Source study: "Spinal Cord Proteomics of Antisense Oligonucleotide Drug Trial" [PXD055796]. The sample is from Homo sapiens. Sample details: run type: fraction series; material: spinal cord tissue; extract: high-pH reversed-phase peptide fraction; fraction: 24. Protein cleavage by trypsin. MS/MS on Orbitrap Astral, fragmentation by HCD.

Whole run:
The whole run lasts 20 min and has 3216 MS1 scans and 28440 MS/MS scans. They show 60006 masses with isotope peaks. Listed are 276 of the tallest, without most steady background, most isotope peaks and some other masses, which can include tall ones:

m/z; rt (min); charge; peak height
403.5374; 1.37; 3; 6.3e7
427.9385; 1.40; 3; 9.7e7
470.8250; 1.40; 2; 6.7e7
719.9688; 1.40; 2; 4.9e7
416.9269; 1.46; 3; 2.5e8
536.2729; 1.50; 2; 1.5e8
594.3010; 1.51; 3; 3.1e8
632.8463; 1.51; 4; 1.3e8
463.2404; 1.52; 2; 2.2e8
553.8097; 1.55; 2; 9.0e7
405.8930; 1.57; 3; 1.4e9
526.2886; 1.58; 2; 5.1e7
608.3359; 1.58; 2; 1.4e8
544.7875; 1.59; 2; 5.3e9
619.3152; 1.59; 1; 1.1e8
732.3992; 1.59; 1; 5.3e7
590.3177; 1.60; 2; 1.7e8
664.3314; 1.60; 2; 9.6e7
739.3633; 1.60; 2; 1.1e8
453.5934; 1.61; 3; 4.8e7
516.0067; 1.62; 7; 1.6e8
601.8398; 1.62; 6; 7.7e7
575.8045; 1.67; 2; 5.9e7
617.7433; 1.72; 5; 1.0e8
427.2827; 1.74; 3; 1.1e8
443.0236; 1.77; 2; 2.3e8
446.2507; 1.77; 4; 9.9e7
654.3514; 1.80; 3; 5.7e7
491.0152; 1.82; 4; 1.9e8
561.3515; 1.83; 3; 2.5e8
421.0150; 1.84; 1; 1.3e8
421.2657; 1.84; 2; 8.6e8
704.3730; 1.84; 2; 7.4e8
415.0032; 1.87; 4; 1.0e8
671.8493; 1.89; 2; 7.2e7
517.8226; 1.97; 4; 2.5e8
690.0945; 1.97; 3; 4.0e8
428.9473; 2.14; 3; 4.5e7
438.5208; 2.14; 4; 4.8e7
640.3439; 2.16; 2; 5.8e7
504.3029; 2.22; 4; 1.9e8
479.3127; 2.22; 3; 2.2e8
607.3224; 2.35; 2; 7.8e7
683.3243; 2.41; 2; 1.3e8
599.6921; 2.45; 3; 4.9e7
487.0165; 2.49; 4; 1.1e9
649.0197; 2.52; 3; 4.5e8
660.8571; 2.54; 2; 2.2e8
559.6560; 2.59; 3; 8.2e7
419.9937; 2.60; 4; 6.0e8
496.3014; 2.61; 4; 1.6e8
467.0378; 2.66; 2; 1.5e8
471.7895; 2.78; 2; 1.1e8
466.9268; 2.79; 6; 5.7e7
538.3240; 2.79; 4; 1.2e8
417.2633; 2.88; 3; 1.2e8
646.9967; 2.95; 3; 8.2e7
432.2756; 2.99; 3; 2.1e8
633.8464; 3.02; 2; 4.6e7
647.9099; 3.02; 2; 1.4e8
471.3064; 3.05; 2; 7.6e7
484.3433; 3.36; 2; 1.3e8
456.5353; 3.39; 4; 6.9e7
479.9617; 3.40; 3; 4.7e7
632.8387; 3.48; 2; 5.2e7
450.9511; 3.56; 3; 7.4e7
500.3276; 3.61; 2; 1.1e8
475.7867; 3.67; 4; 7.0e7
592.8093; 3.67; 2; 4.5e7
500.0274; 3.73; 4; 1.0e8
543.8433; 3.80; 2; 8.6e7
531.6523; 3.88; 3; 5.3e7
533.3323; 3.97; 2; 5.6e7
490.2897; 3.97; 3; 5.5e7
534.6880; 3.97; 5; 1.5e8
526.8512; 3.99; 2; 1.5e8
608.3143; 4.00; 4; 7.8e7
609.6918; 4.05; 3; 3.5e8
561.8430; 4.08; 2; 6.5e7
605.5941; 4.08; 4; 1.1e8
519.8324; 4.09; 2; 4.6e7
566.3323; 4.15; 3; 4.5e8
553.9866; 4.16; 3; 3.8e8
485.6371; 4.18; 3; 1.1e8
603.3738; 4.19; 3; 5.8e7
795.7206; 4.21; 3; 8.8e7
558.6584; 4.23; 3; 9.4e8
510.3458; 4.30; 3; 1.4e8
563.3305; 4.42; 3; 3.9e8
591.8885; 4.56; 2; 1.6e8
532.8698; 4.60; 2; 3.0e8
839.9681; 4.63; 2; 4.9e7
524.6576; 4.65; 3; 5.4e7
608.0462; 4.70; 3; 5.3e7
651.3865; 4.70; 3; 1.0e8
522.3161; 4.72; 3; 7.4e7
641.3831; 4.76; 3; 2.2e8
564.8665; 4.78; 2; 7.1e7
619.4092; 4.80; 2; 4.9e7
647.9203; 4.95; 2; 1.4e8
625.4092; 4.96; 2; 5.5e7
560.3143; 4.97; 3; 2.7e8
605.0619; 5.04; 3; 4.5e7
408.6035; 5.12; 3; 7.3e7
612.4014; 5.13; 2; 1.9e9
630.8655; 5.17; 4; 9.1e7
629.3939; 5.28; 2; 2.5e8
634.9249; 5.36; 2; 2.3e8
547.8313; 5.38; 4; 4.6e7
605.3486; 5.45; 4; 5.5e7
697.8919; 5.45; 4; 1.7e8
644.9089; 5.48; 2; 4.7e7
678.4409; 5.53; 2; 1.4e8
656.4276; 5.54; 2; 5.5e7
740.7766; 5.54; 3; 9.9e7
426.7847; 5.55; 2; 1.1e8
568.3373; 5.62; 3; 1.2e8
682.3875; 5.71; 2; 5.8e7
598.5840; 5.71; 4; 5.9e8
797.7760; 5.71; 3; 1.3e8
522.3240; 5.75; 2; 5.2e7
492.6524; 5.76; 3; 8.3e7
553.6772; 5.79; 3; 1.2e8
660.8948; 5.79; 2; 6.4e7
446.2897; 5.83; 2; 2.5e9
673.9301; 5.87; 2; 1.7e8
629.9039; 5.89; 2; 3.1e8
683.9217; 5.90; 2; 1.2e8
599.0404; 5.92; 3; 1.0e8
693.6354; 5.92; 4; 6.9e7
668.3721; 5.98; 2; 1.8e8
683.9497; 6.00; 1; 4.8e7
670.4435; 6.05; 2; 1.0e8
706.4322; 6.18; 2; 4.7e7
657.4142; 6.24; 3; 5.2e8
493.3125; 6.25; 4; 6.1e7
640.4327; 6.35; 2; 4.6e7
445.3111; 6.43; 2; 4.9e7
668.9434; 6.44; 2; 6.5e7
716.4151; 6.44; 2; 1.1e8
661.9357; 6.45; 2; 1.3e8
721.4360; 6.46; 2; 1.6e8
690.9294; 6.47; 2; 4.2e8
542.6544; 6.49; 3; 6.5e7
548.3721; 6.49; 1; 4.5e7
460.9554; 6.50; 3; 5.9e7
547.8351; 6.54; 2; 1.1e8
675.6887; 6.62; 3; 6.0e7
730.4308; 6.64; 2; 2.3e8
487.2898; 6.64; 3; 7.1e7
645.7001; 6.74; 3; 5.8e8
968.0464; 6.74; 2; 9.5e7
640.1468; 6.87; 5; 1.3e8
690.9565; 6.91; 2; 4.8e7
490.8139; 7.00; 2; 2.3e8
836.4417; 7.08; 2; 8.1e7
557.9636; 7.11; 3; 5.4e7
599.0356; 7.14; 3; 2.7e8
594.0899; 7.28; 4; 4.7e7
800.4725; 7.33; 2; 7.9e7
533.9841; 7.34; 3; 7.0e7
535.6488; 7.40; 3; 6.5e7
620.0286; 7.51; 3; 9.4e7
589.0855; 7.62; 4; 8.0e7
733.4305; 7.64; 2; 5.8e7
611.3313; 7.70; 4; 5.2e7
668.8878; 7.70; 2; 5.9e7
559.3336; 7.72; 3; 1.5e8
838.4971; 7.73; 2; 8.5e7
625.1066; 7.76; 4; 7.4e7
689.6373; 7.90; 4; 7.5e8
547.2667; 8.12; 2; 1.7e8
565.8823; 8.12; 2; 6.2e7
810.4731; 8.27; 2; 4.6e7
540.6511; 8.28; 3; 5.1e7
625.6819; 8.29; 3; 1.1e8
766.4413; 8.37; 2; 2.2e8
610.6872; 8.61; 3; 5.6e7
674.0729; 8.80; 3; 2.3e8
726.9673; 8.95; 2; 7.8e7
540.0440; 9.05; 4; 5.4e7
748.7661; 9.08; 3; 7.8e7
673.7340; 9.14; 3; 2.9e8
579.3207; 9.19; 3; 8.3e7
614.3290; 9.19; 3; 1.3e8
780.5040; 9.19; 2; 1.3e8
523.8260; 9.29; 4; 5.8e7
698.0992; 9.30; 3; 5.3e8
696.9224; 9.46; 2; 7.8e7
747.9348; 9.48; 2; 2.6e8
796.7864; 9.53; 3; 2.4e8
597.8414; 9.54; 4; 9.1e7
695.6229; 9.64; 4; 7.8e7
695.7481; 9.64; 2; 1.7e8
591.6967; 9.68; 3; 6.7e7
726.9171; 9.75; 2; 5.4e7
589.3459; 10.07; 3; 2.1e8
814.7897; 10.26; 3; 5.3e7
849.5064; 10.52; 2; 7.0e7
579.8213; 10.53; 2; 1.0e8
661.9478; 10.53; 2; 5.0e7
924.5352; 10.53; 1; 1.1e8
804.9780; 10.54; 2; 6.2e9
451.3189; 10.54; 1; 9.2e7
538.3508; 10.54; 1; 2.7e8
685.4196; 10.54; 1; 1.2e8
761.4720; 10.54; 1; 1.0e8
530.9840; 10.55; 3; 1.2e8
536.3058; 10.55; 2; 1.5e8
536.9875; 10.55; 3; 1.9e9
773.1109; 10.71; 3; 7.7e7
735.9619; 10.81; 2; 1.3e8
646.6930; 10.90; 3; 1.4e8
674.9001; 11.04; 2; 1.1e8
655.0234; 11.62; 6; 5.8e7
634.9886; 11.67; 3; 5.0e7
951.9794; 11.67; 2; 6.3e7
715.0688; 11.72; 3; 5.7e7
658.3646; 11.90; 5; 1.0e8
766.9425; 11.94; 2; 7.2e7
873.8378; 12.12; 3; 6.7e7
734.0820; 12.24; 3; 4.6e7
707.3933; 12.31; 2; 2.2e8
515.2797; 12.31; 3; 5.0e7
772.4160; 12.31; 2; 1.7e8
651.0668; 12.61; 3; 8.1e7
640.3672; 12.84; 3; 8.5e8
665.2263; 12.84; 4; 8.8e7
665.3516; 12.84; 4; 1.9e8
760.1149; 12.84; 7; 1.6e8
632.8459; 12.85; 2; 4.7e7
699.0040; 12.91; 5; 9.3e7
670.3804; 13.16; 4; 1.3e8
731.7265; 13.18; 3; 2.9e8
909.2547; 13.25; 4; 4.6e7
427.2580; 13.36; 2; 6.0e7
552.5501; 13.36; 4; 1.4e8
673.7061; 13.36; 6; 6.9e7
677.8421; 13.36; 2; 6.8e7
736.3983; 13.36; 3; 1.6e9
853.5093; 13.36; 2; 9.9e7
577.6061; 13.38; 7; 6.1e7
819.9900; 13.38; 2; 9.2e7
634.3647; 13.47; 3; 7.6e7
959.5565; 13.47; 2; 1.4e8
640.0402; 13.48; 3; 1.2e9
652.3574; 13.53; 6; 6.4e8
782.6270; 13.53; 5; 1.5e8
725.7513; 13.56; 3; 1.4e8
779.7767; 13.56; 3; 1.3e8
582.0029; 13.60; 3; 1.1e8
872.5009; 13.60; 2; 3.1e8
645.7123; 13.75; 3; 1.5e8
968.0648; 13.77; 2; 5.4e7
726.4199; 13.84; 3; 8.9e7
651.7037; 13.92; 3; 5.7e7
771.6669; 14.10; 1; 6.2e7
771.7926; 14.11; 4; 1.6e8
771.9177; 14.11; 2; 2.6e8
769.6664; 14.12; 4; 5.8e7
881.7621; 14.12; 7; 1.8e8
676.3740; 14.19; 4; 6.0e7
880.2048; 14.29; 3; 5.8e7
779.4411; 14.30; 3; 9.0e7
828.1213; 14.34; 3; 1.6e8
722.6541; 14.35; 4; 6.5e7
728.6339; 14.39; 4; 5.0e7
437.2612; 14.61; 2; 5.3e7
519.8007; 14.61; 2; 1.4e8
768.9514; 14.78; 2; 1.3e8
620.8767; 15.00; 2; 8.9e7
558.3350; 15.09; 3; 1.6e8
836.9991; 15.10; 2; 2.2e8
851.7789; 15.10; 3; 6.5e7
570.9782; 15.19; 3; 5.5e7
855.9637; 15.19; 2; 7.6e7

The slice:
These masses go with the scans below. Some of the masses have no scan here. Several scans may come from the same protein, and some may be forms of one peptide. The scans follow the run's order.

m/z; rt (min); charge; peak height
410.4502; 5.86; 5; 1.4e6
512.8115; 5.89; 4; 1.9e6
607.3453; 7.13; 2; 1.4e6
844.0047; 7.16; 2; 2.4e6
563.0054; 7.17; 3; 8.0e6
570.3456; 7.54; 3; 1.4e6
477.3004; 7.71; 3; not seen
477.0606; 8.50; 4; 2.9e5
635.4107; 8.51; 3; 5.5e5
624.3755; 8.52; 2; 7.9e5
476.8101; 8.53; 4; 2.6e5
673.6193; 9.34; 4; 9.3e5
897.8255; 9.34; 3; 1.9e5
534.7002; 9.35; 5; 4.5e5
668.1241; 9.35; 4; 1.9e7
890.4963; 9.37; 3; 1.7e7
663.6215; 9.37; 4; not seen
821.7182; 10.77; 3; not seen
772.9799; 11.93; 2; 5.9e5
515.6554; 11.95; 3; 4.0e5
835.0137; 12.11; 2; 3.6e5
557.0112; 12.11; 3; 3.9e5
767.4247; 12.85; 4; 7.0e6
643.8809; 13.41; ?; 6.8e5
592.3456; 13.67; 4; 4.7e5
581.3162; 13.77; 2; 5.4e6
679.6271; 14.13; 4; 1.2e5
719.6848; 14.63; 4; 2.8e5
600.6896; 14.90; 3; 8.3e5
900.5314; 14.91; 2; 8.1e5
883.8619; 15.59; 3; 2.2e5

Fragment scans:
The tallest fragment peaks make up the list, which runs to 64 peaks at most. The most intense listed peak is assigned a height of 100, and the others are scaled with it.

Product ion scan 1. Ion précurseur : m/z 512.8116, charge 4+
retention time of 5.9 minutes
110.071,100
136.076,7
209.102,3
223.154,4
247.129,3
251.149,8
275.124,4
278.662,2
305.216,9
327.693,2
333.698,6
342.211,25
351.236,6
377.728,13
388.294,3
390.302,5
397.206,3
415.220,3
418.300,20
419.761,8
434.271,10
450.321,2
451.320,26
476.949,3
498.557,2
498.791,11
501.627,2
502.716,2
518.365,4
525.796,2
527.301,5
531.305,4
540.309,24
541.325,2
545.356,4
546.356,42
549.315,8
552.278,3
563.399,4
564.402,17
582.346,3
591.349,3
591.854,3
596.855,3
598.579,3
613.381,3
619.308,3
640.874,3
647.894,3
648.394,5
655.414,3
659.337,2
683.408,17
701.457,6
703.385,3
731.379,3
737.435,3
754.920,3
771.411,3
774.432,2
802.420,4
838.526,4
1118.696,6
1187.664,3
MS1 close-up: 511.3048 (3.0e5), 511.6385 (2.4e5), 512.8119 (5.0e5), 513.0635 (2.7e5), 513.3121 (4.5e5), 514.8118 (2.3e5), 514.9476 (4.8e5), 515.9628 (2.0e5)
Leading candidate: [+304.2071]-IQHALETIHHLK[+304.2071], 0.99
From: DmX-like protein 2 (DMXL2, Q8TDJ6)
Annotation:
| m/z | ion |
|---|---|
| 110.071 | imm(H) |
| 209.102 | internal-HA |
| 223.154 | internal-IH-CO |
| 247.129 | internal-HH-CO |
| 251.149 | internal-IH |
| 275.124 | internal-HH |
| 305.216 | intact tag |
| 333.698 | b3-NH3²⁺ |
| 342.211 | b3²⁺ |
| 351.236 | y3²⁺ |
| 377.728 | b4²⁺ |
| 390.302 | a1 |
| 415.220 | internal-ALET |
| 418.300 | b1 |
| 419.761 | y4²⁺ |
| 434.271 | b5²⁺ |
| 451.320 | y1 |
| 498.791 | b6²⁺ |
| 501.627 | y10³⁺ |
| 518.365 | a2 |
| 540.309 | b7-H2O²⁺ |
| 546.356 | b2 |
| 549.315 | b7²⁺ |
| 564.402 | y2 |
| 582.346 | y7-H2O²⁺ |
| 591.349 | y7²⁺ |
| 591.854 | y7²⁺ iso1 |
| 596.855 | b8-H2O²⁺ |
| 647.894 | y8²⁺ |
| 655.414 | a3 |
| 683.408 | b3 |
| 701.457 | y3 |
| 737.435 | b4-NH3 |
| 838.526 | y4 |

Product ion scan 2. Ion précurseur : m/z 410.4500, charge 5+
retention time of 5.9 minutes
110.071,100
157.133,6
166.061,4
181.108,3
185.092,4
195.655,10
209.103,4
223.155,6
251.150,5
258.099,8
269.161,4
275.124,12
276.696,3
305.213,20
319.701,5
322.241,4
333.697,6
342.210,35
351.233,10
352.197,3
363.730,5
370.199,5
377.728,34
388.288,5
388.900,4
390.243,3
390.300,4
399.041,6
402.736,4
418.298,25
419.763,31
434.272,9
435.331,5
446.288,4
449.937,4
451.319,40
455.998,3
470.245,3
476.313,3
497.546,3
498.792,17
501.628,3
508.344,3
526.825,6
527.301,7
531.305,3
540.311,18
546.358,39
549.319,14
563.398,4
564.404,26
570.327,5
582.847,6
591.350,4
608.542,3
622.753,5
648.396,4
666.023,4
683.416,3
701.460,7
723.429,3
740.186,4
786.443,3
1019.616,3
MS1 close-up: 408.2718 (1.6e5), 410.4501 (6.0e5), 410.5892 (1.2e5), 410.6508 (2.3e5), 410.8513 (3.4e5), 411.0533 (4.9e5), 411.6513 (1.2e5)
The same neutral mass as scan 1, in a different charge state and at about the same time. The peaks in common include that scan's b7²⁺, y1, y2, y3, y3²⁺, y4²⁺, y7²⁺ and y10³⁺.
Leading candidate: [+304.2071]-IQHALETIHHLK[+304.2071], 0.99
From: DmX-like protein 2 (DMXL2, Q8TDJ6)
Annotation:
| m/z | ion |
|---|---|
| 110.071 | imm(H) |
| 181.108 | internal-HA-CO |
| 209.103 | internal-HA |
| 223.155 | internal-IH-CO |
| 251.150 | internal-IH |
| 275.124 | internal-HH |
| 305.213 | intact tag |
| 333.697 | b3-NH3²⁺ |
| 342.210 | b3²⁺ |
| 351.233 | y3²⁺ |
| 352.197 | internal-TIH |
| 377.728 | b4²⁺ |
| 390.300 | a1 |
| 418.298 | b1 |
| 419.763 | y4²⁺ |
| 434.272 | b5²⁺ |
| 451.319 | y1 |
| 476.313 | y5²⁺ |
| 498.792 | b6²⁺ |
| 501.628 | y10³⁺ |
| 526.825 | y6²⁺ |
| 540.311 | b7-H2O²⁺ |
| 546.358 | b2 |
| 549.319 | b7²⁺ |
| 564.404 | y2 |
| 582.847 | y7-NH3²⁺ |
| 591.350 | y7²⁺ |
| 683.416 | b3 |
| 701.460 | y3 |

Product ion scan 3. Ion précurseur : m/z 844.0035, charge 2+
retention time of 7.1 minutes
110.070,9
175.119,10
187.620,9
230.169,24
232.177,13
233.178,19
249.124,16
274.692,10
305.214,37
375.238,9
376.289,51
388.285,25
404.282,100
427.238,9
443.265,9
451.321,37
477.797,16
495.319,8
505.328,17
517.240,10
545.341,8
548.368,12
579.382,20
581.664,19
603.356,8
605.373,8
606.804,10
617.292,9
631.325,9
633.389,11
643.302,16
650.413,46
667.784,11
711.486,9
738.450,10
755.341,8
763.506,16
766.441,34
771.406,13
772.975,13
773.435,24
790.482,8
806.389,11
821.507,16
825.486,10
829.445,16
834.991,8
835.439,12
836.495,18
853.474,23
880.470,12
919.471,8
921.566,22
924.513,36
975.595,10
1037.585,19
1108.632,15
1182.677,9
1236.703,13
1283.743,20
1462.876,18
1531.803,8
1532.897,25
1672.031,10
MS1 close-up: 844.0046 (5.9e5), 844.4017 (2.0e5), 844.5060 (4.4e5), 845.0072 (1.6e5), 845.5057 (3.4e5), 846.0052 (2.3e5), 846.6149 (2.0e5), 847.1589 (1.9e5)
Leading candidate: [+304.2071]-VTFNSALAQK[+304.2071], 0.99
From: Integral membrane protein 2B (ITM2B, Q9Y287)
Annotation:
| m/z | ion |
|---|---|
| 249.124 | internal-TF |
| 305.214 | intact tag |
| 376.289 | a1 |
| 404.282 | b1 |
| 451.321 | y1 |
| 505.328 | b2 |
| 579.382 | y2 |
| 633.389 | y3-NH3 |
| 650.413 | y3 |
| 738.450 | a4 |
| 763.506 | y4 |
| 766.441 | b4 |
| 834.991 | p-H2O²⁺ |
| 853.474 | b5 |
| 921.566 | y6 |
| 924.513 | b6 |
| 1037.585 | b7 |
| 1108.632 | b8 |
| 1182.677 | y8 |
| 1236.703 | b9 |
| 1283.743 | y9 |

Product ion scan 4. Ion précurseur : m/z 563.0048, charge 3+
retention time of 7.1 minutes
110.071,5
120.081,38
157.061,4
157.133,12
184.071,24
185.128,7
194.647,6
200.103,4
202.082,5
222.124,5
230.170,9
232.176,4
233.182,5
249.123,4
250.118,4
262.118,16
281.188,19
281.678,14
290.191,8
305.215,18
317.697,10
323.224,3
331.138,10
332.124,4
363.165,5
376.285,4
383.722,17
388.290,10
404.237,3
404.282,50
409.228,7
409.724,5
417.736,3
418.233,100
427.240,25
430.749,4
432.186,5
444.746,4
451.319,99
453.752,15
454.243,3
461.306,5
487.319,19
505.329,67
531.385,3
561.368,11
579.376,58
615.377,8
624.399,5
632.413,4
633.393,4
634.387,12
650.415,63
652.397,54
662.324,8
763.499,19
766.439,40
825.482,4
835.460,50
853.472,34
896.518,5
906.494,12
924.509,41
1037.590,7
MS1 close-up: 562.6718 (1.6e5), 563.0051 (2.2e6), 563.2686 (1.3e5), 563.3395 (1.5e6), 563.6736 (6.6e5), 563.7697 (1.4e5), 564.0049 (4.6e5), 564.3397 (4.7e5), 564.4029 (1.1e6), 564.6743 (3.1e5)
Same neutral mass as scan 3, in a different charge state and at about the same time. The peaks in common include that scan's b4, b5, b6, b7, y1, y2, y3 and y4.
Leading candidate: [+304.2071]-VTFNSALAQK[+304.2071], 0.99
From: Integral membrane protein 2B (ITM2B, Q9Y287)
Annotation:
| m/z | ion |
|---|---|
| 120.081 | imm(F) |
| 157.133 | internal-AL-CO |
| 184.071 | internal-NS-H2O |
| 185.128 | internal-AL |
| 200.103 | internal-AQ |
| 202.082 | internal-NS |
| 249.123 | internal-TF |
| 262.118 | internal-FN |
| 281.678 | y2-NH3²⁺ |
| 290.191 | y2²⁺ |
| 305.215 | intact tag |
| 363.165 | internal-TFN |
| 376.285 | a1 |
| 404.282 | b1 |
| 451.319 | y1 |
| 487.319 | b2-H2O |
| 505.329 | b2 |
| 561.368 | y2-H2O |
| 579.376 | y2 |
| 624.399 | a3 |
| 633.393 | y3-NH3 |
| 634.387 | b3-H2O |
| 650.415 | y3 |
| 652.397 | b3 |
| 763.499 | y4 |
| 766.439 | b4 |
| 825.482 | a5 |
| 835.460 | b5-H2O |
| 853.472 | b5 |
| 896.518 | a6 |
| 906.494 | b6-H2O |
| 924.509 | b6 |
| 1037.590 | b7 |

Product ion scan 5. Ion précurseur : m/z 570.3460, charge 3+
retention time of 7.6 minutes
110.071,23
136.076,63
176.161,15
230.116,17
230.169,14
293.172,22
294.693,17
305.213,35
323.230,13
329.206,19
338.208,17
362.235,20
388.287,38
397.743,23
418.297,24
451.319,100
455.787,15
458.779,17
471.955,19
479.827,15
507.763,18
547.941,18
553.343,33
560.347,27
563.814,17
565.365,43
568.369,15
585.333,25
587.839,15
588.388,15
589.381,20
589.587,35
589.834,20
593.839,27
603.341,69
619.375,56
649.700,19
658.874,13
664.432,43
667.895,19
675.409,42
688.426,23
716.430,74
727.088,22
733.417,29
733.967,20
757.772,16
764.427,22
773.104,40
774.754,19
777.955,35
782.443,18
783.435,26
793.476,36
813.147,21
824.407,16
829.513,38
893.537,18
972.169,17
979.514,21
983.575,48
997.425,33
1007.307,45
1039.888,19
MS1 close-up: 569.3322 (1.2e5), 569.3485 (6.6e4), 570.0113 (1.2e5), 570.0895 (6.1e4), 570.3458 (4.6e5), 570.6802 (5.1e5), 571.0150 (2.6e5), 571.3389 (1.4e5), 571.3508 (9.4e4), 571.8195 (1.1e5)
Leading candidate: [+304.2071]-LFVEQLSHK[+304.2071], 0.99
From: Phosphofurin acidic cluster sorting protein 2 (PACS2, Q86VP3)
Annotation:
| m/z | ion |
|---|---|
| 110.071 | imm(H) |
| 294.693 | y2²⁺ |
| 305.213 | intact tag |
| 329.206 | y3-H2O²⁺ |
| 338.208 | y3²⁺ |
| 418.297 | b1 |
| 451.319 | y1 |
| 458.779 | y5²⁺ |
| 565.365 | b2 |
| 664.432 | b3 |
| 675.409 | y3 |
| 793.476 | b4 |

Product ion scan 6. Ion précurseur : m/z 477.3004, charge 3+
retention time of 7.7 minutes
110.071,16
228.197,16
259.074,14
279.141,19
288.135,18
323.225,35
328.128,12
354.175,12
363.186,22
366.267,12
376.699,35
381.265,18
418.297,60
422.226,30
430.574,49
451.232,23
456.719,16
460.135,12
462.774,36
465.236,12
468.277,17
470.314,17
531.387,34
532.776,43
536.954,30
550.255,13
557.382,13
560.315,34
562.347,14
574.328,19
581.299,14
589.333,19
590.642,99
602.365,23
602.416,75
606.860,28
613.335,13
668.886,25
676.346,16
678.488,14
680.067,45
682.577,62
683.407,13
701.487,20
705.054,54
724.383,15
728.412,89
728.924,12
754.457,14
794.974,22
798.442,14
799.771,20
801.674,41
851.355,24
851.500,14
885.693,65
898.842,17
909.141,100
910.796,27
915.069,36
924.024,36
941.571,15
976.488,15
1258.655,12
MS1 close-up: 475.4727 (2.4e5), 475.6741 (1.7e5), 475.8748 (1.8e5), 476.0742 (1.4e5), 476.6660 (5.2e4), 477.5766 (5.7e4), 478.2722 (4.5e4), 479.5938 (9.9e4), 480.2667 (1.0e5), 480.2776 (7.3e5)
Leading candidate: [+304.2071]-LLAVPAANTVR at M+1, 0.98
From: Fibroblast growth factor receptor 3 (FGFR3, P22607)
Annotation:
| m/z | ion |
|---|---|
| 418.297 | b1 |
| 531.387 | b2 |
| 560.315 | y5 |
| 602.416 | b3 |
| 613.335 | y6-H2O |
| 701.487 | b4 |
| 728.412 | y7 |

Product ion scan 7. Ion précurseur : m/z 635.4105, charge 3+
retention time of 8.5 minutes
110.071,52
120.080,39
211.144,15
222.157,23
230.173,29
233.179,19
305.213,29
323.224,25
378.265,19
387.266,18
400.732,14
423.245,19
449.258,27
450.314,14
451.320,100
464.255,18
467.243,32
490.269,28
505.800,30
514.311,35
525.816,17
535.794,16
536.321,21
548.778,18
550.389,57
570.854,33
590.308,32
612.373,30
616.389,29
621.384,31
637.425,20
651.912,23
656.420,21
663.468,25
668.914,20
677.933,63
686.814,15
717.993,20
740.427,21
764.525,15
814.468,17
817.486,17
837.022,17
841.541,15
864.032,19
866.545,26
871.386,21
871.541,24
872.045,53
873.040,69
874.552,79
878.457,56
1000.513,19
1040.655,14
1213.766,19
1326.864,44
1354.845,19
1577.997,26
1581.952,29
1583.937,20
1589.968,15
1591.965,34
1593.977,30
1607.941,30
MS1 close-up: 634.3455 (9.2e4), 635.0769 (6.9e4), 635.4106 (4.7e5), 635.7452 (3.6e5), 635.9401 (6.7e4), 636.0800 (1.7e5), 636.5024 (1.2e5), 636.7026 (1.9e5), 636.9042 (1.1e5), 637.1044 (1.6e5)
Leading candidate: [+304.2071]-VQREPLLTLVK[+304.2071], 0.99
From: 26S proteasome non-ATPase regulatory subunit 2 (PSMD2, Q13200)
Annotation:
| m/z | ion |
|---|---|
| 305.213 | intact tag |
| 400.732 | b4-NH3²⁺ |
| 449.258 | b5-NH3²⁺ |
| 451.320 | y1 |
| 505.800 | b6-NH3²⁺ |
| 514.311 | b6²⁺ |
| 550.389 | y2 |
| 570.854 | b7²⁺ |
| 612.373 | b8-H2O²⁺ |
| 621.384 | b8²⁺ |
| 637.425 | internal-PLLTLV |
| 663.468 | y3 |
| 668.914 | b9-H2O²⁺ |
| 677.933 | b9²⁺ |
| 764.525 | y4 |
| 817.486 | b4 |
| 1354.845 | b9 |

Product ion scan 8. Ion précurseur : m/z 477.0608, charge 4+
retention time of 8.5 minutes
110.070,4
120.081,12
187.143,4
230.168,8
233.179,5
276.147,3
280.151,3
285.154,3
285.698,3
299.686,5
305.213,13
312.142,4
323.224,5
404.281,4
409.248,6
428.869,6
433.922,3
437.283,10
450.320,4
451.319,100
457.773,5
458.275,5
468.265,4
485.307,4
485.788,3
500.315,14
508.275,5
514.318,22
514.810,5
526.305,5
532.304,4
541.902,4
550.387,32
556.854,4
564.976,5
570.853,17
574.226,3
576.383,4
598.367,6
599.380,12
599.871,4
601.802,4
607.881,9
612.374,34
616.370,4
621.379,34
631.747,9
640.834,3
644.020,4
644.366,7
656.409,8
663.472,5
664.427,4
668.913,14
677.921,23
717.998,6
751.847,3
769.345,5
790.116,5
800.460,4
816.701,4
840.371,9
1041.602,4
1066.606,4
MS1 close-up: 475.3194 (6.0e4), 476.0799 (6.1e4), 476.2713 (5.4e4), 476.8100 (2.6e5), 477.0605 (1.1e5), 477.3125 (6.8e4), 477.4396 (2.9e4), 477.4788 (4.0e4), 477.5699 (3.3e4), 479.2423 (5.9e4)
Leading candidate: [+304.2071]-VQREPLLTLVK[+304.2071] at M+1, 0.99
From: 26S proteasome non-ATPase regulatory subunit 2 (PSMD2, Q13200)
Annotation:
| m/z | ion |
|---|---|
| 305.213 | intact tag |
| 404.281 | b1 |
| 409.248 | b4²⁺ |
| 451.319 | y1 |
| 457.773 | b5²⁺ |
| 458.275 | b5²⁺ iso1 |
| 514.318 | b6²⁺ |
| 550.387 | y2 |
| 570.853 | b7²⁺ |
| 612.374 | b8-H2O²⁺ |
| 621.379 | b8²⁺ |
| 663.472 | y3 |
| 668.913 | b9-H2O²⁺ |
| 677.921 | b9²⁺ |
| 800.460 | b4-NH3 |

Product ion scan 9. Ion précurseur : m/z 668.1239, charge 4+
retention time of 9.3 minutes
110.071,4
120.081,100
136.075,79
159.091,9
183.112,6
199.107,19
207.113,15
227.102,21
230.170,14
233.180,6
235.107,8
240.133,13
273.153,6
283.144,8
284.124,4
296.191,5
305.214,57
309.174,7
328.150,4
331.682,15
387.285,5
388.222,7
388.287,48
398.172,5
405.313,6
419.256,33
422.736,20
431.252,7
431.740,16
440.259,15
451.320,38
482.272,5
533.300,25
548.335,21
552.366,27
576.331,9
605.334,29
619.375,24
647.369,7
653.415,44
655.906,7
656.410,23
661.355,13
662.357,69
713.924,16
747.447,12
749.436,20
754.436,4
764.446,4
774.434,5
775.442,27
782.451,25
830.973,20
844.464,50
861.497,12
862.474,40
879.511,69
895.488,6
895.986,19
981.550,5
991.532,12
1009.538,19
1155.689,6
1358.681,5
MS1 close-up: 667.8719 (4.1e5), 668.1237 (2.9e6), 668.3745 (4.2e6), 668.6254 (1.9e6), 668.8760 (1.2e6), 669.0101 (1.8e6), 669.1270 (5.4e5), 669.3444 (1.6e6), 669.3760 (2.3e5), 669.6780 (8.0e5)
Leading candidate: [+304.2071]-NWGLSFYADK[+304.2071]PETTK[+304.2071], 0.99
From: Alpha-1-acid glycoprotein 2 (ORM2, P19652)
Annotation:
| m/z | ion |
|---|---|
| 120.081 | imm(F) |
| 136.075 | imm(Y) |
| 159.091 | imm(W) |
| 199.107 | internal-PE-CO |
| 207.113 | internal-SF-CO |
| 227.102 | internal-PE |
| 235.107 | internal-SF |
| 305.214 | intact tag |
| 328.150 | internal-PET |
| 398.172 | internal-SFY |
| 419.256 | b1 |
| 431.252 | y5-H2O²⁺ |
| 440.259 | y5²⁺ |
| 451.320 | y1 |
| 548.335 | internal-DK[+304.2071] |
| 552.366 | y2 |
| 605.334 | b2 |
| 619.375 | internal-ADK[+304.2071] |
| 653.415 | y3 |
| 656.410 | y6²⁺ |
| 662.357 | b3 |
| 713.924 | y7²⁺ |
| 747.447 | a4 |
| 749.436 | y8²⁺ |
| 764.446 | y4-H2O |
| 774.434 | internal-DK[+304.2071]PE |
| 775.442 | b4 |
| 782.451 | y4 |
| 830.973 | y9²⁺ |
| 844.464 | b5-H2O |
| 861.497 | y5-H2O |
| 862.474 | b5 |
| 879.511 | y5 |
| 895.986 | b10²⁺ |
| 981.550 | a6 |
| 991.532 | b6-H2O |
| 1009.538 | b6 |
| 1358.681 | b9 |

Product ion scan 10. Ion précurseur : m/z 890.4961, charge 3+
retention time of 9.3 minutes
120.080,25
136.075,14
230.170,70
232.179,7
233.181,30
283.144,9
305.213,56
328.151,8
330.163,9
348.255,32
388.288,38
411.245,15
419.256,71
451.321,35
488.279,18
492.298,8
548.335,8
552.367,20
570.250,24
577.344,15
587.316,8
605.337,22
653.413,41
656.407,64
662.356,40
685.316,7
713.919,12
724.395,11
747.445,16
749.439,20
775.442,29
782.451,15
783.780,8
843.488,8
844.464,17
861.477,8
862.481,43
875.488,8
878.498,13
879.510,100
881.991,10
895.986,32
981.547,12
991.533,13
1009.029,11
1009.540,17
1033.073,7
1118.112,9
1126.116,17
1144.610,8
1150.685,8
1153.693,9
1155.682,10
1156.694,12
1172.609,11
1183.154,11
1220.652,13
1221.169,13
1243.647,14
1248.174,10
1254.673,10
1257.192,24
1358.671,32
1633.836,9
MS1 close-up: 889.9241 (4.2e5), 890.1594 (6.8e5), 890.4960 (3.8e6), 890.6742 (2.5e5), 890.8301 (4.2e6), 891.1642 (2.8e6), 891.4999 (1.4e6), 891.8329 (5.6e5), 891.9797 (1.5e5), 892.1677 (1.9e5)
Same neutral mass as scan 9, in a different charge state and at about the same time. Shared peaks include that scan's y1, y2, y3, y4, y5, y6²⁺, y7²⁺ and y8²⁺.
Leading candidate: [+304.2071]-NWGLSFYADK[+304.2071]PETTK[+304.2071], 0.99
From: Alpha-1-acid glycoprotein 2 (ORM2, P19652)
Annotation:
| m/z | ion |
|---|---|
| 120.080 | imm(F) |
| 136.075 | imm(Y) |
| 305.213 | intact tag |
| 328.151 | internal-PET |
| 419.256 | b1 |
| 451.321 | y1 |
| 548.335 | internal-DK[+304.2071] |
| 552.367 | y2 |
| 577.344 | a2 |
| 587.316 | b2-H2O |
| 605.337 | b2 |
| 653.413 | y3 |
| 656.407 | y6²⁺ |
| 662.356 | b3 |
| 713.919 | y7²⁺ |
| 747.445 | a4 |
| 749.439 | y8²⁺ |
| 775.442 | b4 |
| 782.451 | y4 |
| 844.464 | b5-H2O |
| 862.481 | b5 |
| 879.510 | y5 |
| 895.986 | b10²⁺ |
| 981.547 | a6 |
| 991.533 | b6-H2O |
| 1009.029 | b12²⁺ |
| 1009.540 | b6 |
| 1033.073 | y13²⁺ |
| 1126.116 | y14²⁺ |
| 1144.610 | a7 |
| 1172.609 | b7 |
| 1243.647 | b8 |
| 1358.671 | b9 |

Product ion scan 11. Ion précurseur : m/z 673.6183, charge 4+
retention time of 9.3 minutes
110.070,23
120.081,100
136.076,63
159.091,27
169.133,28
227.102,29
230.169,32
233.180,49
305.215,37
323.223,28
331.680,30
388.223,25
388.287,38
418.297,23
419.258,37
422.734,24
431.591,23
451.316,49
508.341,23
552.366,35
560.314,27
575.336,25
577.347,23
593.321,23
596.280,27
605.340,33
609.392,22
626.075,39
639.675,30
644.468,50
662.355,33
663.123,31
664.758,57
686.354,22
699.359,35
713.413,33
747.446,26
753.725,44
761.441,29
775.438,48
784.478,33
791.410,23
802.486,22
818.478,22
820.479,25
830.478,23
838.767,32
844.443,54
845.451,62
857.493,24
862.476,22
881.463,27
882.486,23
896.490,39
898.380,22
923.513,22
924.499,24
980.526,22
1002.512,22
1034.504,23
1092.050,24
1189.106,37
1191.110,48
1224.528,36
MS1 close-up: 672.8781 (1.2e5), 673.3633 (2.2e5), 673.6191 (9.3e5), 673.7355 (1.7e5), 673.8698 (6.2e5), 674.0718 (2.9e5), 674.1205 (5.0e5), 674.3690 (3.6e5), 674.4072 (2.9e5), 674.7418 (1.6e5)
Against scan 9, this peptide measures about 21.98 Da heavier. Recurring here: that scan's b1, b2, b3, b4, b5, y1 and y2.
Leading candidate: [+304.2071]-NWGLSFYADK[+304.2071]PETTK[+304.2071] with a sodium ion in place of a proton (+21.982 Da) (unlocalised), 0.90
From: Alpha-1-acid glycoprotein 2 (ORM2, P19652)
Annotation:
| m/z | ion |
|---|---|
| 120.081 | imm(F) |
| 136.076 | imm(Y) |
| 159.091 | imm(W) |
| 305.215 | intact tag |
| 419.258 | b1 |
| 451.316 | y1 |
| 552.366 | y2 |
| 577.347 | a2 |
| 605.340 | b2 |
| 639.675 | y11³⁺ |
| 662.355 | b3 |
| 747.446 | a4 |
| 775.438 | b4 |
| 845.451 | b5-NH3 |
| 862.476 | b5 |

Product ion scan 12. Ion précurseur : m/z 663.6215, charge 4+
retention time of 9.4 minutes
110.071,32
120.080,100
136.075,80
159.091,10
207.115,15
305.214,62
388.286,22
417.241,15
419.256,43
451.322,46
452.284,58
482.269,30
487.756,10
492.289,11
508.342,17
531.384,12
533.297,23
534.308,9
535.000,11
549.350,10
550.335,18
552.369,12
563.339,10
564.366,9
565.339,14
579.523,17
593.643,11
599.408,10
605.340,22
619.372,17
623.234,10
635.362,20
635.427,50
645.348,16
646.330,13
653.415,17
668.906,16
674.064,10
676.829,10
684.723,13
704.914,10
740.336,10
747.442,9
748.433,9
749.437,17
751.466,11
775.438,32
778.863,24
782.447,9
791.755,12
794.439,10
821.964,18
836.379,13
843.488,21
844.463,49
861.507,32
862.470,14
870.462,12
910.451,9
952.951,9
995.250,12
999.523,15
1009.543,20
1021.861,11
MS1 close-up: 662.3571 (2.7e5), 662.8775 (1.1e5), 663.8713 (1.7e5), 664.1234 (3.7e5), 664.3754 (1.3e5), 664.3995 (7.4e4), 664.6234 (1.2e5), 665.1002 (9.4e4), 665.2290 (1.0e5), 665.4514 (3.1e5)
Compared with scan 10, the neutral mass is about 18.01 Da lighter. Recurring here: scan 10's b1, b2, b4, b5, b6, y1, y2 and y3. Moved by the same mass, divided by the ion's charge: scan 10's y5 to 861.507, y7²⁺ to 704.914.
Leading candidate: [+304.2071]-NWGLSFYADK[+304.2071]PE[-18.0106]TTK[+304.2071], 0.65; or [+304.2071]-NWGLSFYAD[-18.0106]K[+304.2071]PETTK[+304.2071], 0.10
From: Alpha-1-acid glycoprotein 2 (ORM2, P19652), if the peptide is right
Annotation, assuming the first:
| m/z | ion |
|---|---|
| 120.080 | imm(F) |
| 136.075 | imm(Y) |
| 159.091 | imm(W) |
| 305.214 | intact tag |
| 419.256 | b1 |
| 451.322 | y1 |
| 552.369 | y2 |
| 605.340 | b2 |
| 619.372 | internal-ADK[+304.2071] |
| 653.415 | y3 |
| 704.914 | y7²⁺ |
| 747.442 | a4 |
| 775.438 | b4 |
| 821.964 | y9²⁺ |
| 843.488 | y5-H2O |
| 844.463 | b5-H2O |
| 861.507 | y5 |
| 862.470 | b5 |
| 1009.543 | b6 |

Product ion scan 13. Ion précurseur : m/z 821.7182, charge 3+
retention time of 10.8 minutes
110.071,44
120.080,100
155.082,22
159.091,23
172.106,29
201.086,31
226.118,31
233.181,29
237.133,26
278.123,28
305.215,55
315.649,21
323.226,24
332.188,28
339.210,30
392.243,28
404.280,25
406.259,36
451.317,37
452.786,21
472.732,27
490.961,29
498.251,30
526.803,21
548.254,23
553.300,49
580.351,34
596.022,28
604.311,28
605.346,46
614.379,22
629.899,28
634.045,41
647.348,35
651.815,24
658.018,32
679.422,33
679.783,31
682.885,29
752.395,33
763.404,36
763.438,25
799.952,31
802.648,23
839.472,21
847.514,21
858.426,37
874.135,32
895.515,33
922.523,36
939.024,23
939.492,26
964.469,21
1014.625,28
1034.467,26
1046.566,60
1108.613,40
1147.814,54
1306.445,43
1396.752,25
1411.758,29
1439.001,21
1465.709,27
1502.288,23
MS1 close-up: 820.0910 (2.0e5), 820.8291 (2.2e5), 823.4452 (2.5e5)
Leading candidate: not identified

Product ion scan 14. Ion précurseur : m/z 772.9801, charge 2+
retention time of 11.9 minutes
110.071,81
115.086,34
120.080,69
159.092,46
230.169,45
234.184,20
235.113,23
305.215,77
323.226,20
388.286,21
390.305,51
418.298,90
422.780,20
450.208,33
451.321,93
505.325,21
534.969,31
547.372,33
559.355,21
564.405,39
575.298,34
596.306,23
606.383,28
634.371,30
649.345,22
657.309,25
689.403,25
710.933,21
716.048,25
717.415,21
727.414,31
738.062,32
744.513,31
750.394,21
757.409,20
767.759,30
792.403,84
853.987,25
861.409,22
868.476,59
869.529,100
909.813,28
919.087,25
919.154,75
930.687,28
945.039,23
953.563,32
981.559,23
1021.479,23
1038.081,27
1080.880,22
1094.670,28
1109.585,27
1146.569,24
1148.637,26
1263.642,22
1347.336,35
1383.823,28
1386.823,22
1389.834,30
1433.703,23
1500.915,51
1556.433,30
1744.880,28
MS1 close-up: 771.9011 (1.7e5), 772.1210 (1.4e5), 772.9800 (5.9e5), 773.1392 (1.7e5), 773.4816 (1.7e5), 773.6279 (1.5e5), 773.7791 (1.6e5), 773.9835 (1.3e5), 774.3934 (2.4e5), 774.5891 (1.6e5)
Leading candidate: [+304.2071]-LSEFSLLK[+304.2071], 0.99
From: Nesprin-1 (SYNE1, Q8NF91)
Annotation:
| m/z | ion |
|---|---|
| 120.080 | imm(F) |
| 305.215 | intact tag |
| 390.305 | a1 |
| 418.298 | b1 |
| 451.321 | y1 |
| 564.405 | y2 |
| 606.383 | a3 |
| 634.371 | b3 |
| 868.476 | b5 |
| 953.563 | a6 |
| 981.559 | b6 |

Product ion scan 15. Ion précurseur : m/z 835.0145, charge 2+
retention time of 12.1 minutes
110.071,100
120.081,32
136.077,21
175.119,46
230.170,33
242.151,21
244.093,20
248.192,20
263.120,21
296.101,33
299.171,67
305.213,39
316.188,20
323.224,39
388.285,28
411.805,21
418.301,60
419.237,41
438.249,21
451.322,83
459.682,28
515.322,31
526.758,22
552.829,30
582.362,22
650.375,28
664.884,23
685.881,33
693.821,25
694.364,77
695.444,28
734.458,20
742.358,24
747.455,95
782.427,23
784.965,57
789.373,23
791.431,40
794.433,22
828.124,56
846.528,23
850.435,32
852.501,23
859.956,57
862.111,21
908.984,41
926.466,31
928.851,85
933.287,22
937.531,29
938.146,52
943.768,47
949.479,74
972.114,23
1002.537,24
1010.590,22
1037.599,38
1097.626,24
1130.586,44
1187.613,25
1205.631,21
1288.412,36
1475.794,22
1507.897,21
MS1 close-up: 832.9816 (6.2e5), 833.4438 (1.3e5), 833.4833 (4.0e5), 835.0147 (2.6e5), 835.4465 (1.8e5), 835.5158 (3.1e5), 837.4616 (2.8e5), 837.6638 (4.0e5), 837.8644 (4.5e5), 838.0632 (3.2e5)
Leading candidate: [+304.2071]-LLTDVQLMK[+304.2071], 0.99
From: Heat shock factor protein 1 (HSF1, Q00613)
Annotation:
| m/z | ion |
|---|---|
| 305.213 | intact tag |
| 418.301 | b1 |
| 451.322 | y1 |
| 582.362 | y2 |
| 695.444 | y3 |
| 747.455 | b4 |
| 846.528 | b5 |
| 1037.599 | y6 |

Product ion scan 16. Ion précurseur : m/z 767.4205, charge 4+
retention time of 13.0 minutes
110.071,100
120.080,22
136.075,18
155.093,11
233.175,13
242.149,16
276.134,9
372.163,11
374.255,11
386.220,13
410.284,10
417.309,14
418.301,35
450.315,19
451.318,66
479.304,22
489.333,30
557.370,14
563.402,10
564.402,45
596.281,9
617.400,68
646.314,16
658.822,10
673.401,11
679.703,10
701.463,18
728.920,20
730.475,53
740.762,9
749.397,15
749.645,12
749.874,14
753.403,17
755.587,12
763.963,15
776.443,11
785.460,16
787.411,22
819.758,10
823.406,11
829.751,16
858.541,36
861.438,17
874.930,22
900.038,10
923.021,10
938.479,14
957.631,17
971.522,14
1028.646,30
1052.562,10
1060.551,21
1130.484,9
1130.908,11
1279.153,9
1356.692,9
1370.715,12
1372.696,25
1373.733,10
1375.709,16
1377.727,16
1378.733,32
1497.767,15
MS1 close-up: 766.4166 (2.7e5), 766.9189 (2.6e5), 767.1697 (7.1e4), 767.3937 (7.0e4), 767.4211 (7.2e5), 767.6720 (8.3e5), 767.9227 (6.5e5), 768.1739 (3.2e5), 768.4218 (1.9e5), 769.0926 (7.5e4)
Leading candidate: [+304.2071]-LAQLQVAYHQLFQEYDNHIK[+304.2071], 0.99
From: NF-kappa-B essential modulator (IKBKG, Q9Y6K9)
Annotation:
| m/z | ion |
|---|---|
| 110.071 | imm(H) |
| 120.080 | imm(F) |
| 136.075 | imm(Y) |
| 242.149 | internal-QL |
| 276.134 | internal-FQ |
| 418.301 | b1 |
| 451.318 | y1 |
| 489.333 | b2 |
| 564.402 | y2 |
| 617.400 | b3 |
| 701.463 | y3 |
| 728.920 | b10²⁺ |
| 730.475 | b4 |
| 749.397 | y9²⁺ |
| 776.443 | b11-H2O²⁺ |
| 785.460 | b11²⁺ |
| 858.541 | b5 |
| 861.438 | y11-NH3²⁺ |
| 923.021 | b13²⁺ |
| 938.479 | y12²⁺ |
| 1028.646 | b7 |
| 1060.551 | b15-NH3²⁺ |
| 1497.767 | y9 |

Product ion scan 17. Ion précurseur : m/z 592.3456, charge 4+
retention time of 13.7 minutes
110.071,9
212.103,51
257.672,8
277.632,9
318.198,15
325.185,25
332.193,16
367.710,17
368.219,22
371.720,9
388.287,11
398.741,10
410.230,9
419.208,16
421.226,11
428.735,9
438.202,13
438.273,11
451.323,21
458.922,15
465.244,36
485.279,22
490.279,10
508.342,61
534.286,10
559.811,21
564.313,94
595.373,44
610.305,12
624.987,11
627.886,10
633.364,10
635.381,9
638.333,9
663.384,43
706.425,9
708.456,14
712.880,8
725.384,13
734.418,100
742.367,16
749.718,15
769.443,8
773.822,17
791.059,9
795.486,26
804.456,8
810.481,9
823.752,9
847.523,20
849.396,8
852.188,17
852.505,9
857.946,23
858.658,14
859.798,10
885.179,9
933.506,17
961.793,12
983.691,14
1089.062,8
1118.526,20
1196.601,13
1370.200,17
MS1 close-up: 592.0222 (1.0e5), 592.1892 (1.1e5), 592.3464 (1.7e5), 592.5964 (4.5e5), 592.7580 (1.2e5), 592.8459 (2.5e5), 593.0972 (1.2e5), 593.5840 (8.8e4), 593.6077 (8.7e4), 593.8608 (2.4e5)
Leading candidate: [+304.2071]-C[+57.0215]VVALATDPNILSLSGK[+304.2071], 0.99
From: Dehydrogenase/reductase SDR family member 1 (DHRS1, Q96LJ7)
Annotation:
| m/z | ion |
|---|---|
| 325.185 | internal-PNI |
| 438.273 | internal-PNIL |
| 451.323 | y1 |
| 465.244 | b1 |
| 508.342 | y2 |
| 564.313 | b2 |
| 595.373 | y3 |
| 635.381 | a3 |
| 663.384 | b3 |
| 706.425 | a4 |
| 708.456 | y4 |
| 734.418 | b4 |
| 795.486 | y5 |
| 852.505 | y14²⁺ |

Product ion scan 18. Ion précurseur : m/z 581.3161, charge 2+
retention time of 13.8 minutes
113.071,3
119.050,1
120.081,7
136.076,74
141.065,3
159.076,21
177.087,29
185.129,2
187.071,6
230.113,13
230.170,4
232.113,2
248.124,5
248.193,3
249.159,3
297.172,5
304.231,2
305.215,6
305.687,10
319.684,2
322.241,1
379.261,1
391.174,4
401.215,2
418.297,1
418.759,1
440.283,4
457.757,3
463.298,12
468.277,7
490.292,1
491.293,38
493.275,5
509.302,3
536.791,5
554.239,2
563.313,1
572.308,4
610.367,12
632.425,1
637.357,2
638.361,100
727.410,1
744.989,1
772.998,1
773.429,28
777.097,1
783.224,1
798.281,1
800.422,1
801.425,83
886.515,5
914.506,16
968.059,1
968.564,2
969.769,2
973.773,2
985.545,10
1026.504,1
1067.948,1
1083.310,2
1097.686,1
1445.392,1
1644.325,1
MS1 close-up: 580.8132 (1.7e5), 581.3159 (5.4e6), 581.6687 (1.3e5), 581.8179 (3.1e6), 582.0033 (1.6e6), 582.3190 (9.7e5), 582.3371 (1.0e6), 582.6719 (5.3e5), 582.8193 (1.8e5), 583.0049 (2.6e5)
Leading candidate: [+304.2071]-WFYIASA, 0.95
From: Alpha-1-acid glycoprotein 2 (ORM2, P19652) (or a close relative)
Annotation:
| m/z | ion |
|---|---|
| 120.081 | imm(F) |
| 136.076 | imm(Y) |
| 159.076 | y2-H2O |
| 177.087 | y2 |
| 185.129 | internal-IA |
| 230.113 | y3-H2O |
| 248.124 | y3 |
| 305.215 | intact tag |
| 463.298 | a1 |
| 491.293 | b1 |
| 572.308 | p-H2O²⁺ |
| 610.367 | a2 |
| 638.361 | b2 |
| 773.429 | a3 |
| 801.425 | b3 |
| 886.515 | a4 |
| 914.506 | b4 |
| 985.545 | b5 |

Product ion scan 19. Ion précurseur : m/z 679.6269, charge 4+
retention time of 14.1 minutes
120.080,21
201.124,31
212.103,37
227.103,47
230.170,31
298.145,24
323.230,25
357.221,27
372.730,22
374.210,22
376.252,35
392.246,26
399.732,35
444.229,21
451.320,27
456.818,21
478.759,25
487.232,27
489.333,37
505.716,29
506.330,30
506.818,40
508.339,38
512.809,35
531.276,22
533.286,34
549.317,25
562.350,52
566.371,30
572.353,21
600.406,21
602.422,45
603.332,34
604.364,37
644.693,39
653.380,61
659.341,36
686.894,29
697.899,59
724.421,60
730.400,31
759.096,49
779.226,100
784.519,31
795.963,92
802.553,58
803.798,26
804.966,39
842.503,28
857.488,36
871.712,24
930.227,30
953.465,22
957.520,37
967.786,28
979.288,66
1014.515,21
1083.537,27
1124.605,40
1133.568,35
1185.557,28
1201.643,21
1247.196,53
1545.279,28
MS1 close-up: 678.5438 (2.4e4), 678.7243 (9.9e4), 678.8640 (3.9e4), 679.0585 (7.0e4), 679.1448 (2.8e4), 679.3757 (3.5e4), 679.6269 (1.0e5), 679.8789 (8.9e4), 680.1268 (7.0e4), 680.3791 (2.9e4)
Leading candidate: [+304.2071]-AIILSINLC[+57.0215]SPEFTQADSK[+304.2071], 0.90
From: Nesprin-1 (SYNE1, Q8NF91)
Annotation:
| m/z | ion |
|---|---|
| 120.080 | imm(F) |
| 376.252 | b1 |
| 451.320 | y1 |
| 489.333 | b2 |
| 602.422 | b3 |
| 653.380 | y3 |
| 724.421 | y4 |
| 784.519 | b5-H2O |

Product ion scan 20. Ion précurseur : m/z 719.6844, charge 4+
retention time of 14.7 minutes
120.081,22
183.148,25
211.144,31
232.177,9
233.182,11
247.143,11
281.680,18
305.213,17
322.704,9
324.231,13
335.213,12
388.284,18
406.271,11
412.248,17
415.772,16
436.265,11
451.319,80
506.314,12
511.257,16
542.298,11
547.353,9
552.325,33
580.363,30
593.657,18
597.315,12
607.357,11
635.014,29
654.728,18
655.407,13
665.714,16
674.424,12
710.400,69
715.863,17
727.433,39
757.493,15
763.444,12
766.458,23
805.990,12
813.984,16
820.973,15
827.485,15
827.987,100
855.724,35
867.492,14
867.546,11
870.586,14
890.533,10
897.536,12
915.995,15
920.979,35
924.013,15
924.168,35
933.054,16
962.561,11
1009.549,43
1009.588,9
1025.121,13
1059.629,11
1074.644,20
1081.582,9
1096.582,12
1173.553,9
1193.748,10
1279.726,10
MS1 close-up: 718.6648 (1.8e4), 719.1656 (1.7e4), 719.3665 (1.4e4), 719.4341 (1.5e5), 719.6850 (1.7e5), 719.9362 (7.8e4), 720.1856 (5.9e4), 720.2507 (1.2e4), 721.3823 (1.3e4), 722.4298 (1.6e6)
Leading candidate: [+304.2071]-YELIADVNK[+304.2071]PIIAVFEK[+304.2071] at M+1, 0.99
From: Dedicator of cytokinesis protein 10 (DOCK10, Q96BY6)
Annotation:
| m/z | ion |
|---|---|
| 120.081 | imm(F) |
| 281.680 | y2-H2O²⁺ |
| 305.213 | intact tag |
| 324.231 | internal-PII |
| 451.319 | y1 |
| 580.363 | y2 |
| 597.315 | b2 |
| 710.400 | b3 |
| 727.433 | y3 |
| 757.493 | internal-NK[+304.2071]PI |
| 827.987 | b9²⁺ |
| 867.492 | b10-H2O²⁺ |
| 897.536 | y5 |
| 933.054 | b11²⁺ |
| 1009.549 | b6 |
| 1025.121 | b13²⁺ |
| 1074.644 | b14²⁺ |

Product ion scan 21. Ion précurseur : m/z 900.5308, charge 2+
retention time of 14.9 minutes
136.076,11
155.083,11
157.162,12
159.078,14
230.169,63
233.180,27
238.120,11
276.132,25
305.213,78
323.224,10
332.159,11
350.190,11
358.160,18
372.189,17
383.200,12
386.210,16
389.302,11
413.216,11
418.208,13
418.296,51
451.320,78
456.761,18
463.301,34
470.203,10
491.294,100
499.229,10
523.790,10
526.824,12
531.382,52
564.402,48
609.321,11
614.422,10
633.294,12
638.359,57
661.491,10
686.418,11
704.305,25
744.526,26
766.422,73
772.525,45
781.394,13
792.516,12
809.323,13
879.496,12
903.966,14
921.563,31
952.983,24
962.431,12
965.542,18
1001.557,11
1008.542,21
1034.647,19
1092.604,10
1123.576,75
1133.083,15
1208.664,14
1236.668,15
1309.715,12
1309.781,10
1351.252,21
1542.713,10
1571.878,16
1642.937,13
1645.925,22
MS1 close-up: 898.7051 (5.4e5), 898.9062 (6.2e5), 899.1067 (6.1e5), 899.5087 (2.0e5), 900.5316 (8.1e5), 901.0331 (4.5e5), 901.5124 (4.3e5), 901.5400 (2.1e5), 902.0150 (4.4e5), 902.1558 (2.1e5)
Leading candidate: [+304.2071]-WFQLEDLIK[+304.2071], 0.99
From: Nesprin-1 (SYNE1, Q8NF91)
Annotation:
| m/z | ion |
|---|---|
| 305.213 | intact tag |
| 358.160 | internal-LED |
| 451.320 | y1 |
| 463.301 | a1 |
| 491.294 | b1 |
| 564.402 | y2 |
| 638.359 | b2 |
| 766.422 | b3 |
| 792.516 | y4 |
| 879.496 | b4 |
| 921.563 | y5 |
| 1008.542 | b5 |
| 1034.647 | y6 |
| 1123.576 | b6 |
| 1208.664 | a7 |
| 1236.668 | b7 |
| 1309.781 | y8 |

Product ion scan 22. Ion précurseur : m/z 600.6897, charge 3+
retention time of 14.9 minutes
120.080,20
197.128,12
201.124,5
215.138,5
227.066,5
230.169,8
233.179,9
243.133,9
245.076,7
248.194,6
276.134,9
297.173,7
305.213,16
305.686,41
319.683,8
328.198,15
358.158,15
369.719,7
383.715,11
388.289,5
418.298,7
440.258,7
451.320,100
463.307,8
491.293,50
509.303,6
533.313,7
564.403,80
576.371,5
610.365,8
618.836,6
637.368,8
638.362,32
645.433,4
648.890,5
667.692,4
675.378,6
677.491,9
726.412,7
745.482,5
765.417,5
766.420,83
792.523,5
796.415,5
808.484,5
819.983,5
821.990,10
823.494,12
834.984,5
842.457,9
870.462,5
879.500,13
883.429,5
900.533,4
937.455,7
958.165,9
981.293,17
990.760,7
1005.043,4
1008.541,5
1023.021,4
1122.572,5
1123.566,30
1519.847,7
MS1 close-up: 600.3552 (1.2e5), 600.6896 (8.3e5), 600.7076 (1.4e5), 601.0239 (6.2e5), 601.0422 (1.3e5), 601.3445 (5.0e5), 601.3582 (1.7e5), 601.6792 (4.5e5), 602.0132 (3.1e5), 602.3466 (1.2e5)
Same neutral mass as scan 21, in a different charge state and at about the same time. Recurring here: scan 21's b2, b3, b4, b5, b6, y1, y2 and y4.
Leading candidate: [+304.2071]-WFQLEDLIK[+304.2071], 0.99
From: Nesprin-1 (SYNE1, Q8NF91)
Annotation:
| m/z | ion |
|---|---|
| 120.080 | imm(F) |
| 215.138 | internal-LE-CO |
| 227.066 | internal-ED-H2O |
| 243.133 | internal-LE |
| 245.076 | internal-ED |
| 276.134 | internal-FQ |
| 305.213 | intact tag |
| 358.158 | internal-LED |
| 451.320 | y1 |
| 463.307 | a1 |
| 491.293 | b1 |
| 509.303 | y6-NH3²⁺ |
| 564.403 | y2 |
| 610.365 | a2 |
| 638.362 | b2 |
| 677.491 | y3 |
| 766.420 | b3 |
| 792.523 | y4 |
| 879.500 | b4 |
| 900.533 | p²⁺ |
| 1008.541 | b5 |
| 1123.566 | b6 |

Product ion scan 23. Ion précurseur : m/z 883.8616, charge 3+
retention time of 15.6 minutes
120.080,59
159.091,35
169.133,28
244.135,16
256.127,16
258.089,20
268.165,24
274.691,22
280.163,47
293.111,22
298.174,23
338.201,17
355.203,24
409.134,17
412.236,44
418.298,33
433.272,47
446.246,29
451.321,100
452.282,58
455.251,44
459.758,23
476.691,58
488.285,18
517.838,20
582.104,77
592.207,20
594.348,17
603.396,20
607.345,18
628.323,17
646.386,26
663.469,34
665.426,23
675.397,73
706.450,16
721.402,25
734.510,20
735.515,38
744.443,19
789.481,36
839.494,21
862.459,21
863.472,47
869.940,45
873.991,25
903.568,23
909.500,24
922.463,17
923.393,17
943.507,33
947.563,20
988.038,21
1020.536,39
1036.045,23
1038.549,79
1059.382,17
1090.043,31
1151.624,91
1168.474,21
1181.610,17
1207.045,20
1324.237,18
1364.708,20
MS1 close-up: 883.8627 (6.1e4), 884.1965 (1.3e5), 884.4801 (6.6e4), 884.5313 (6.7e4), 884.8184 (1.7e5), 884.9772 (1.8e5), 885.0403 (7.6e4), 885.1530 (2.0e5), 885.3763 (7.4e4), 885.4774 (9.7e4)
Leading candidate: [+304.2071]-AGLEFSELPVTSPLGIAVIK[+304.2071], 0.90
From: DmX-like protein 2 (DMXL2, Q8TDJ6)
Annotation:
| m/z | ion |
|---|---|
| 120.080 | imm(F) |
| 268.165 | internal-PLG |
| 280.163 | internal-PVT-H2O |
| 298.174 | internal-PVT |
| 433.272 | b2 |
| 451.321 | y1 |
| 663.469 | y3 |
| 675.397 | b4 |
| 734.510 | y4 |
| 909.500 | b6 |
| 1020.536 | b7-H2O |
| 1038.549 | b7 |
| 1151.624 | b8 |

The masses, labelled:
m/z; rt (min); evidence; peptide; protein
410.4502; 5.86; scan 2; [+304.2071]-IQHALETIHHLK[+304.2071]; DMXL2
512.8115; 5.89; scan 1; [+304.2071]-IQHALETIHHLK[+304.2071]; DMXL2
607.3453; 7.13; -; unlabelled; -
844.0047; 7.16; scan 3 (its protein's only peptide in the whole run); [+304.2071]-VTFNSALAQK[+304.2071]; ITM2B (rests on one peptide)
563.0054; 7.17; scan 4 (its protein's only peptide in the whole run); [+304.2071]-VTFNSALAQK[+304.2071]; ITM2B (rests on one peptide)
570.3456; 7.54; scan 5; [+304.2071]-LFVEQLSHK[+304.2071]; PACS2
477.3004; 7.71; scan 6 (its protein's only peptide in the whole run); [+304.2071]-LLAVPAANTVR at M+1; FGFR3 (rests on one peptide)
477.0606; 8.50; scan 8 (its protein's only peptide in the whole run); [+304.2071]-VQREPLLTLVK[+304.2071] at M+1; PSMD2 (rests on one peptide)
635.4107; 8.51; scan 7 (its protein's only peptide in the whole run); [+304.2071]-VQREPLLTLVK[+304.2071]; PSMD2 (rests on one peptide)
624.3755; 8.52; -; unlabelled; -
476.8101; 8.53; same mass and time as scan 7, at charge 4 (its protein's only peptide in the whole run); [+304.2071]-VQREPLLTLVK[+304.2071]; PSMD2 (rests on one peptide)
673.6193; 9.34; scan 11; [+304.2071]-NWGLSFYADK[+304.2071]PETTK[+304.2071] plus a sodium ion in place of a proton (+21.982 Da), site not determined; ORM2
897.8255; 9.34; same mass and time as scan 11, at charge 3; [+304.2071]-NWGLSFYADK[+304.2071]PETTK[+304.2071] with a sodium ion in place of a proton (+21.982 Da) (unlocalised); ORM2
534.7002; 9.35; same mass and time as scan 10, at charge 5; [+304.2071]-NWGLSFYADK[+304.2071]PETTK[+304.2071]; ORM2
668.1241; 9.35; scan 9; [+304.2071]-NWGLSFYADK[+304.2071]PETTK[+304.2071]; ORM2
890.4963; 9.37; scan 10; [+304.2071]-NWGLSFYADK[+304.2071]PETTK[+304.2071]; ORM2
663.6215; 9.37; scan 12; [+304.2071]-NWGLSFYADK[+304.2071]PE[-18.0106]TTK[+304.2071] (uncertain); ORM2, if the peptide is right
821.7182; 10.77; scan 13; unlabelled; -
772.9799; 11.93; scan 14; [+304.2071]-LSEFSLLK[+304.2071]; SYNE1
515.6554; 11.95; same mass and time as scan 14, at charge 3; [+304.2071]-LSEFSLLK[+304.2071]; SYNE1
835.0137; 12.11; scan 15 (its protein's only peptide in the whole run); [+304.2071]-LLTDVQLMK[+304.2071]; HSF1 (rests on one peptide)
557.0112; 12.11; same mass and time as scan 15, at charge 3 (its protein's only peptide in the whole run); [+304.2071]-LLTDVQLMK[+304.2071]; HSF1 (rests on one peptide)
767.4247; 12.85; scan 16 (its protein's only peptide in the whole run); [+304.2071]-LAQLQVAYHQLFQEYDNHIK[+304.2071]; IKBKG (rests on one peptide)
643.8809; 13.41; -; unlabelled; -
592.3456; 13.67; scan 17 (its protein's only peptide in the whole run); [+304.2071]-C[+57.0215]VVALATDPNILSLSGK[+304.2071]; DHRS1 (rests on one peptide)
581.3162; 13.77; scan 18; [+304.2071]-WFYIASA; ORM2 (or a close relative)
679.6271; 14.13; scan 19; [+304.2071]-AIILSINLC[+57.0215]SPEFTQADSK[+304.2071]; SYNE1
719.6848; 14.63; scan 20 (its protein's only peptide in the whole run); [+304.2071]-YELIADVNK[+304.2071]PIIAVFEK[+304.2071] at M+1; DOCK10 (rests on one peptide)
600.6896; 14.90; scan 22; [+304.2071]-WFQLEDLIK[+304.2071]; SYNE1
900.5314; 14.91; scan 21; [+304.2071]-WFQLEDLIK[+304.2071]; SYNE1
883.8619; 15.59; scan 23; [+304.2071]-AGLEFSELPVTSPLGIAVIK[+304.2071]; DMXL2

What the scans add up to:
- Scans 1, 2 and 23: 2 peptides of DmX-like protein 2 (DMXL2, Q8TDJ6). These scans cover residues 305-316 and 2529-2548 of its 3036 residues.
- Scans 9, 10, 11 and 18: 2 peptides of Alpha-1-acid glycoprotein 2 (ORM2, P19652). These scans cover residues 43-49 and 139-153 of its 201 residues. 1 of the peptides could also come from a close relative. Scan 12 may belong here too.
- Scans 14, 19, 21 and 22: 3 peptides of Nesprin-1 (SYNE1, Q8NF91). These scans cover residues 4325-4333, 5124-5131 and 8497-8515 of its 8797 residues.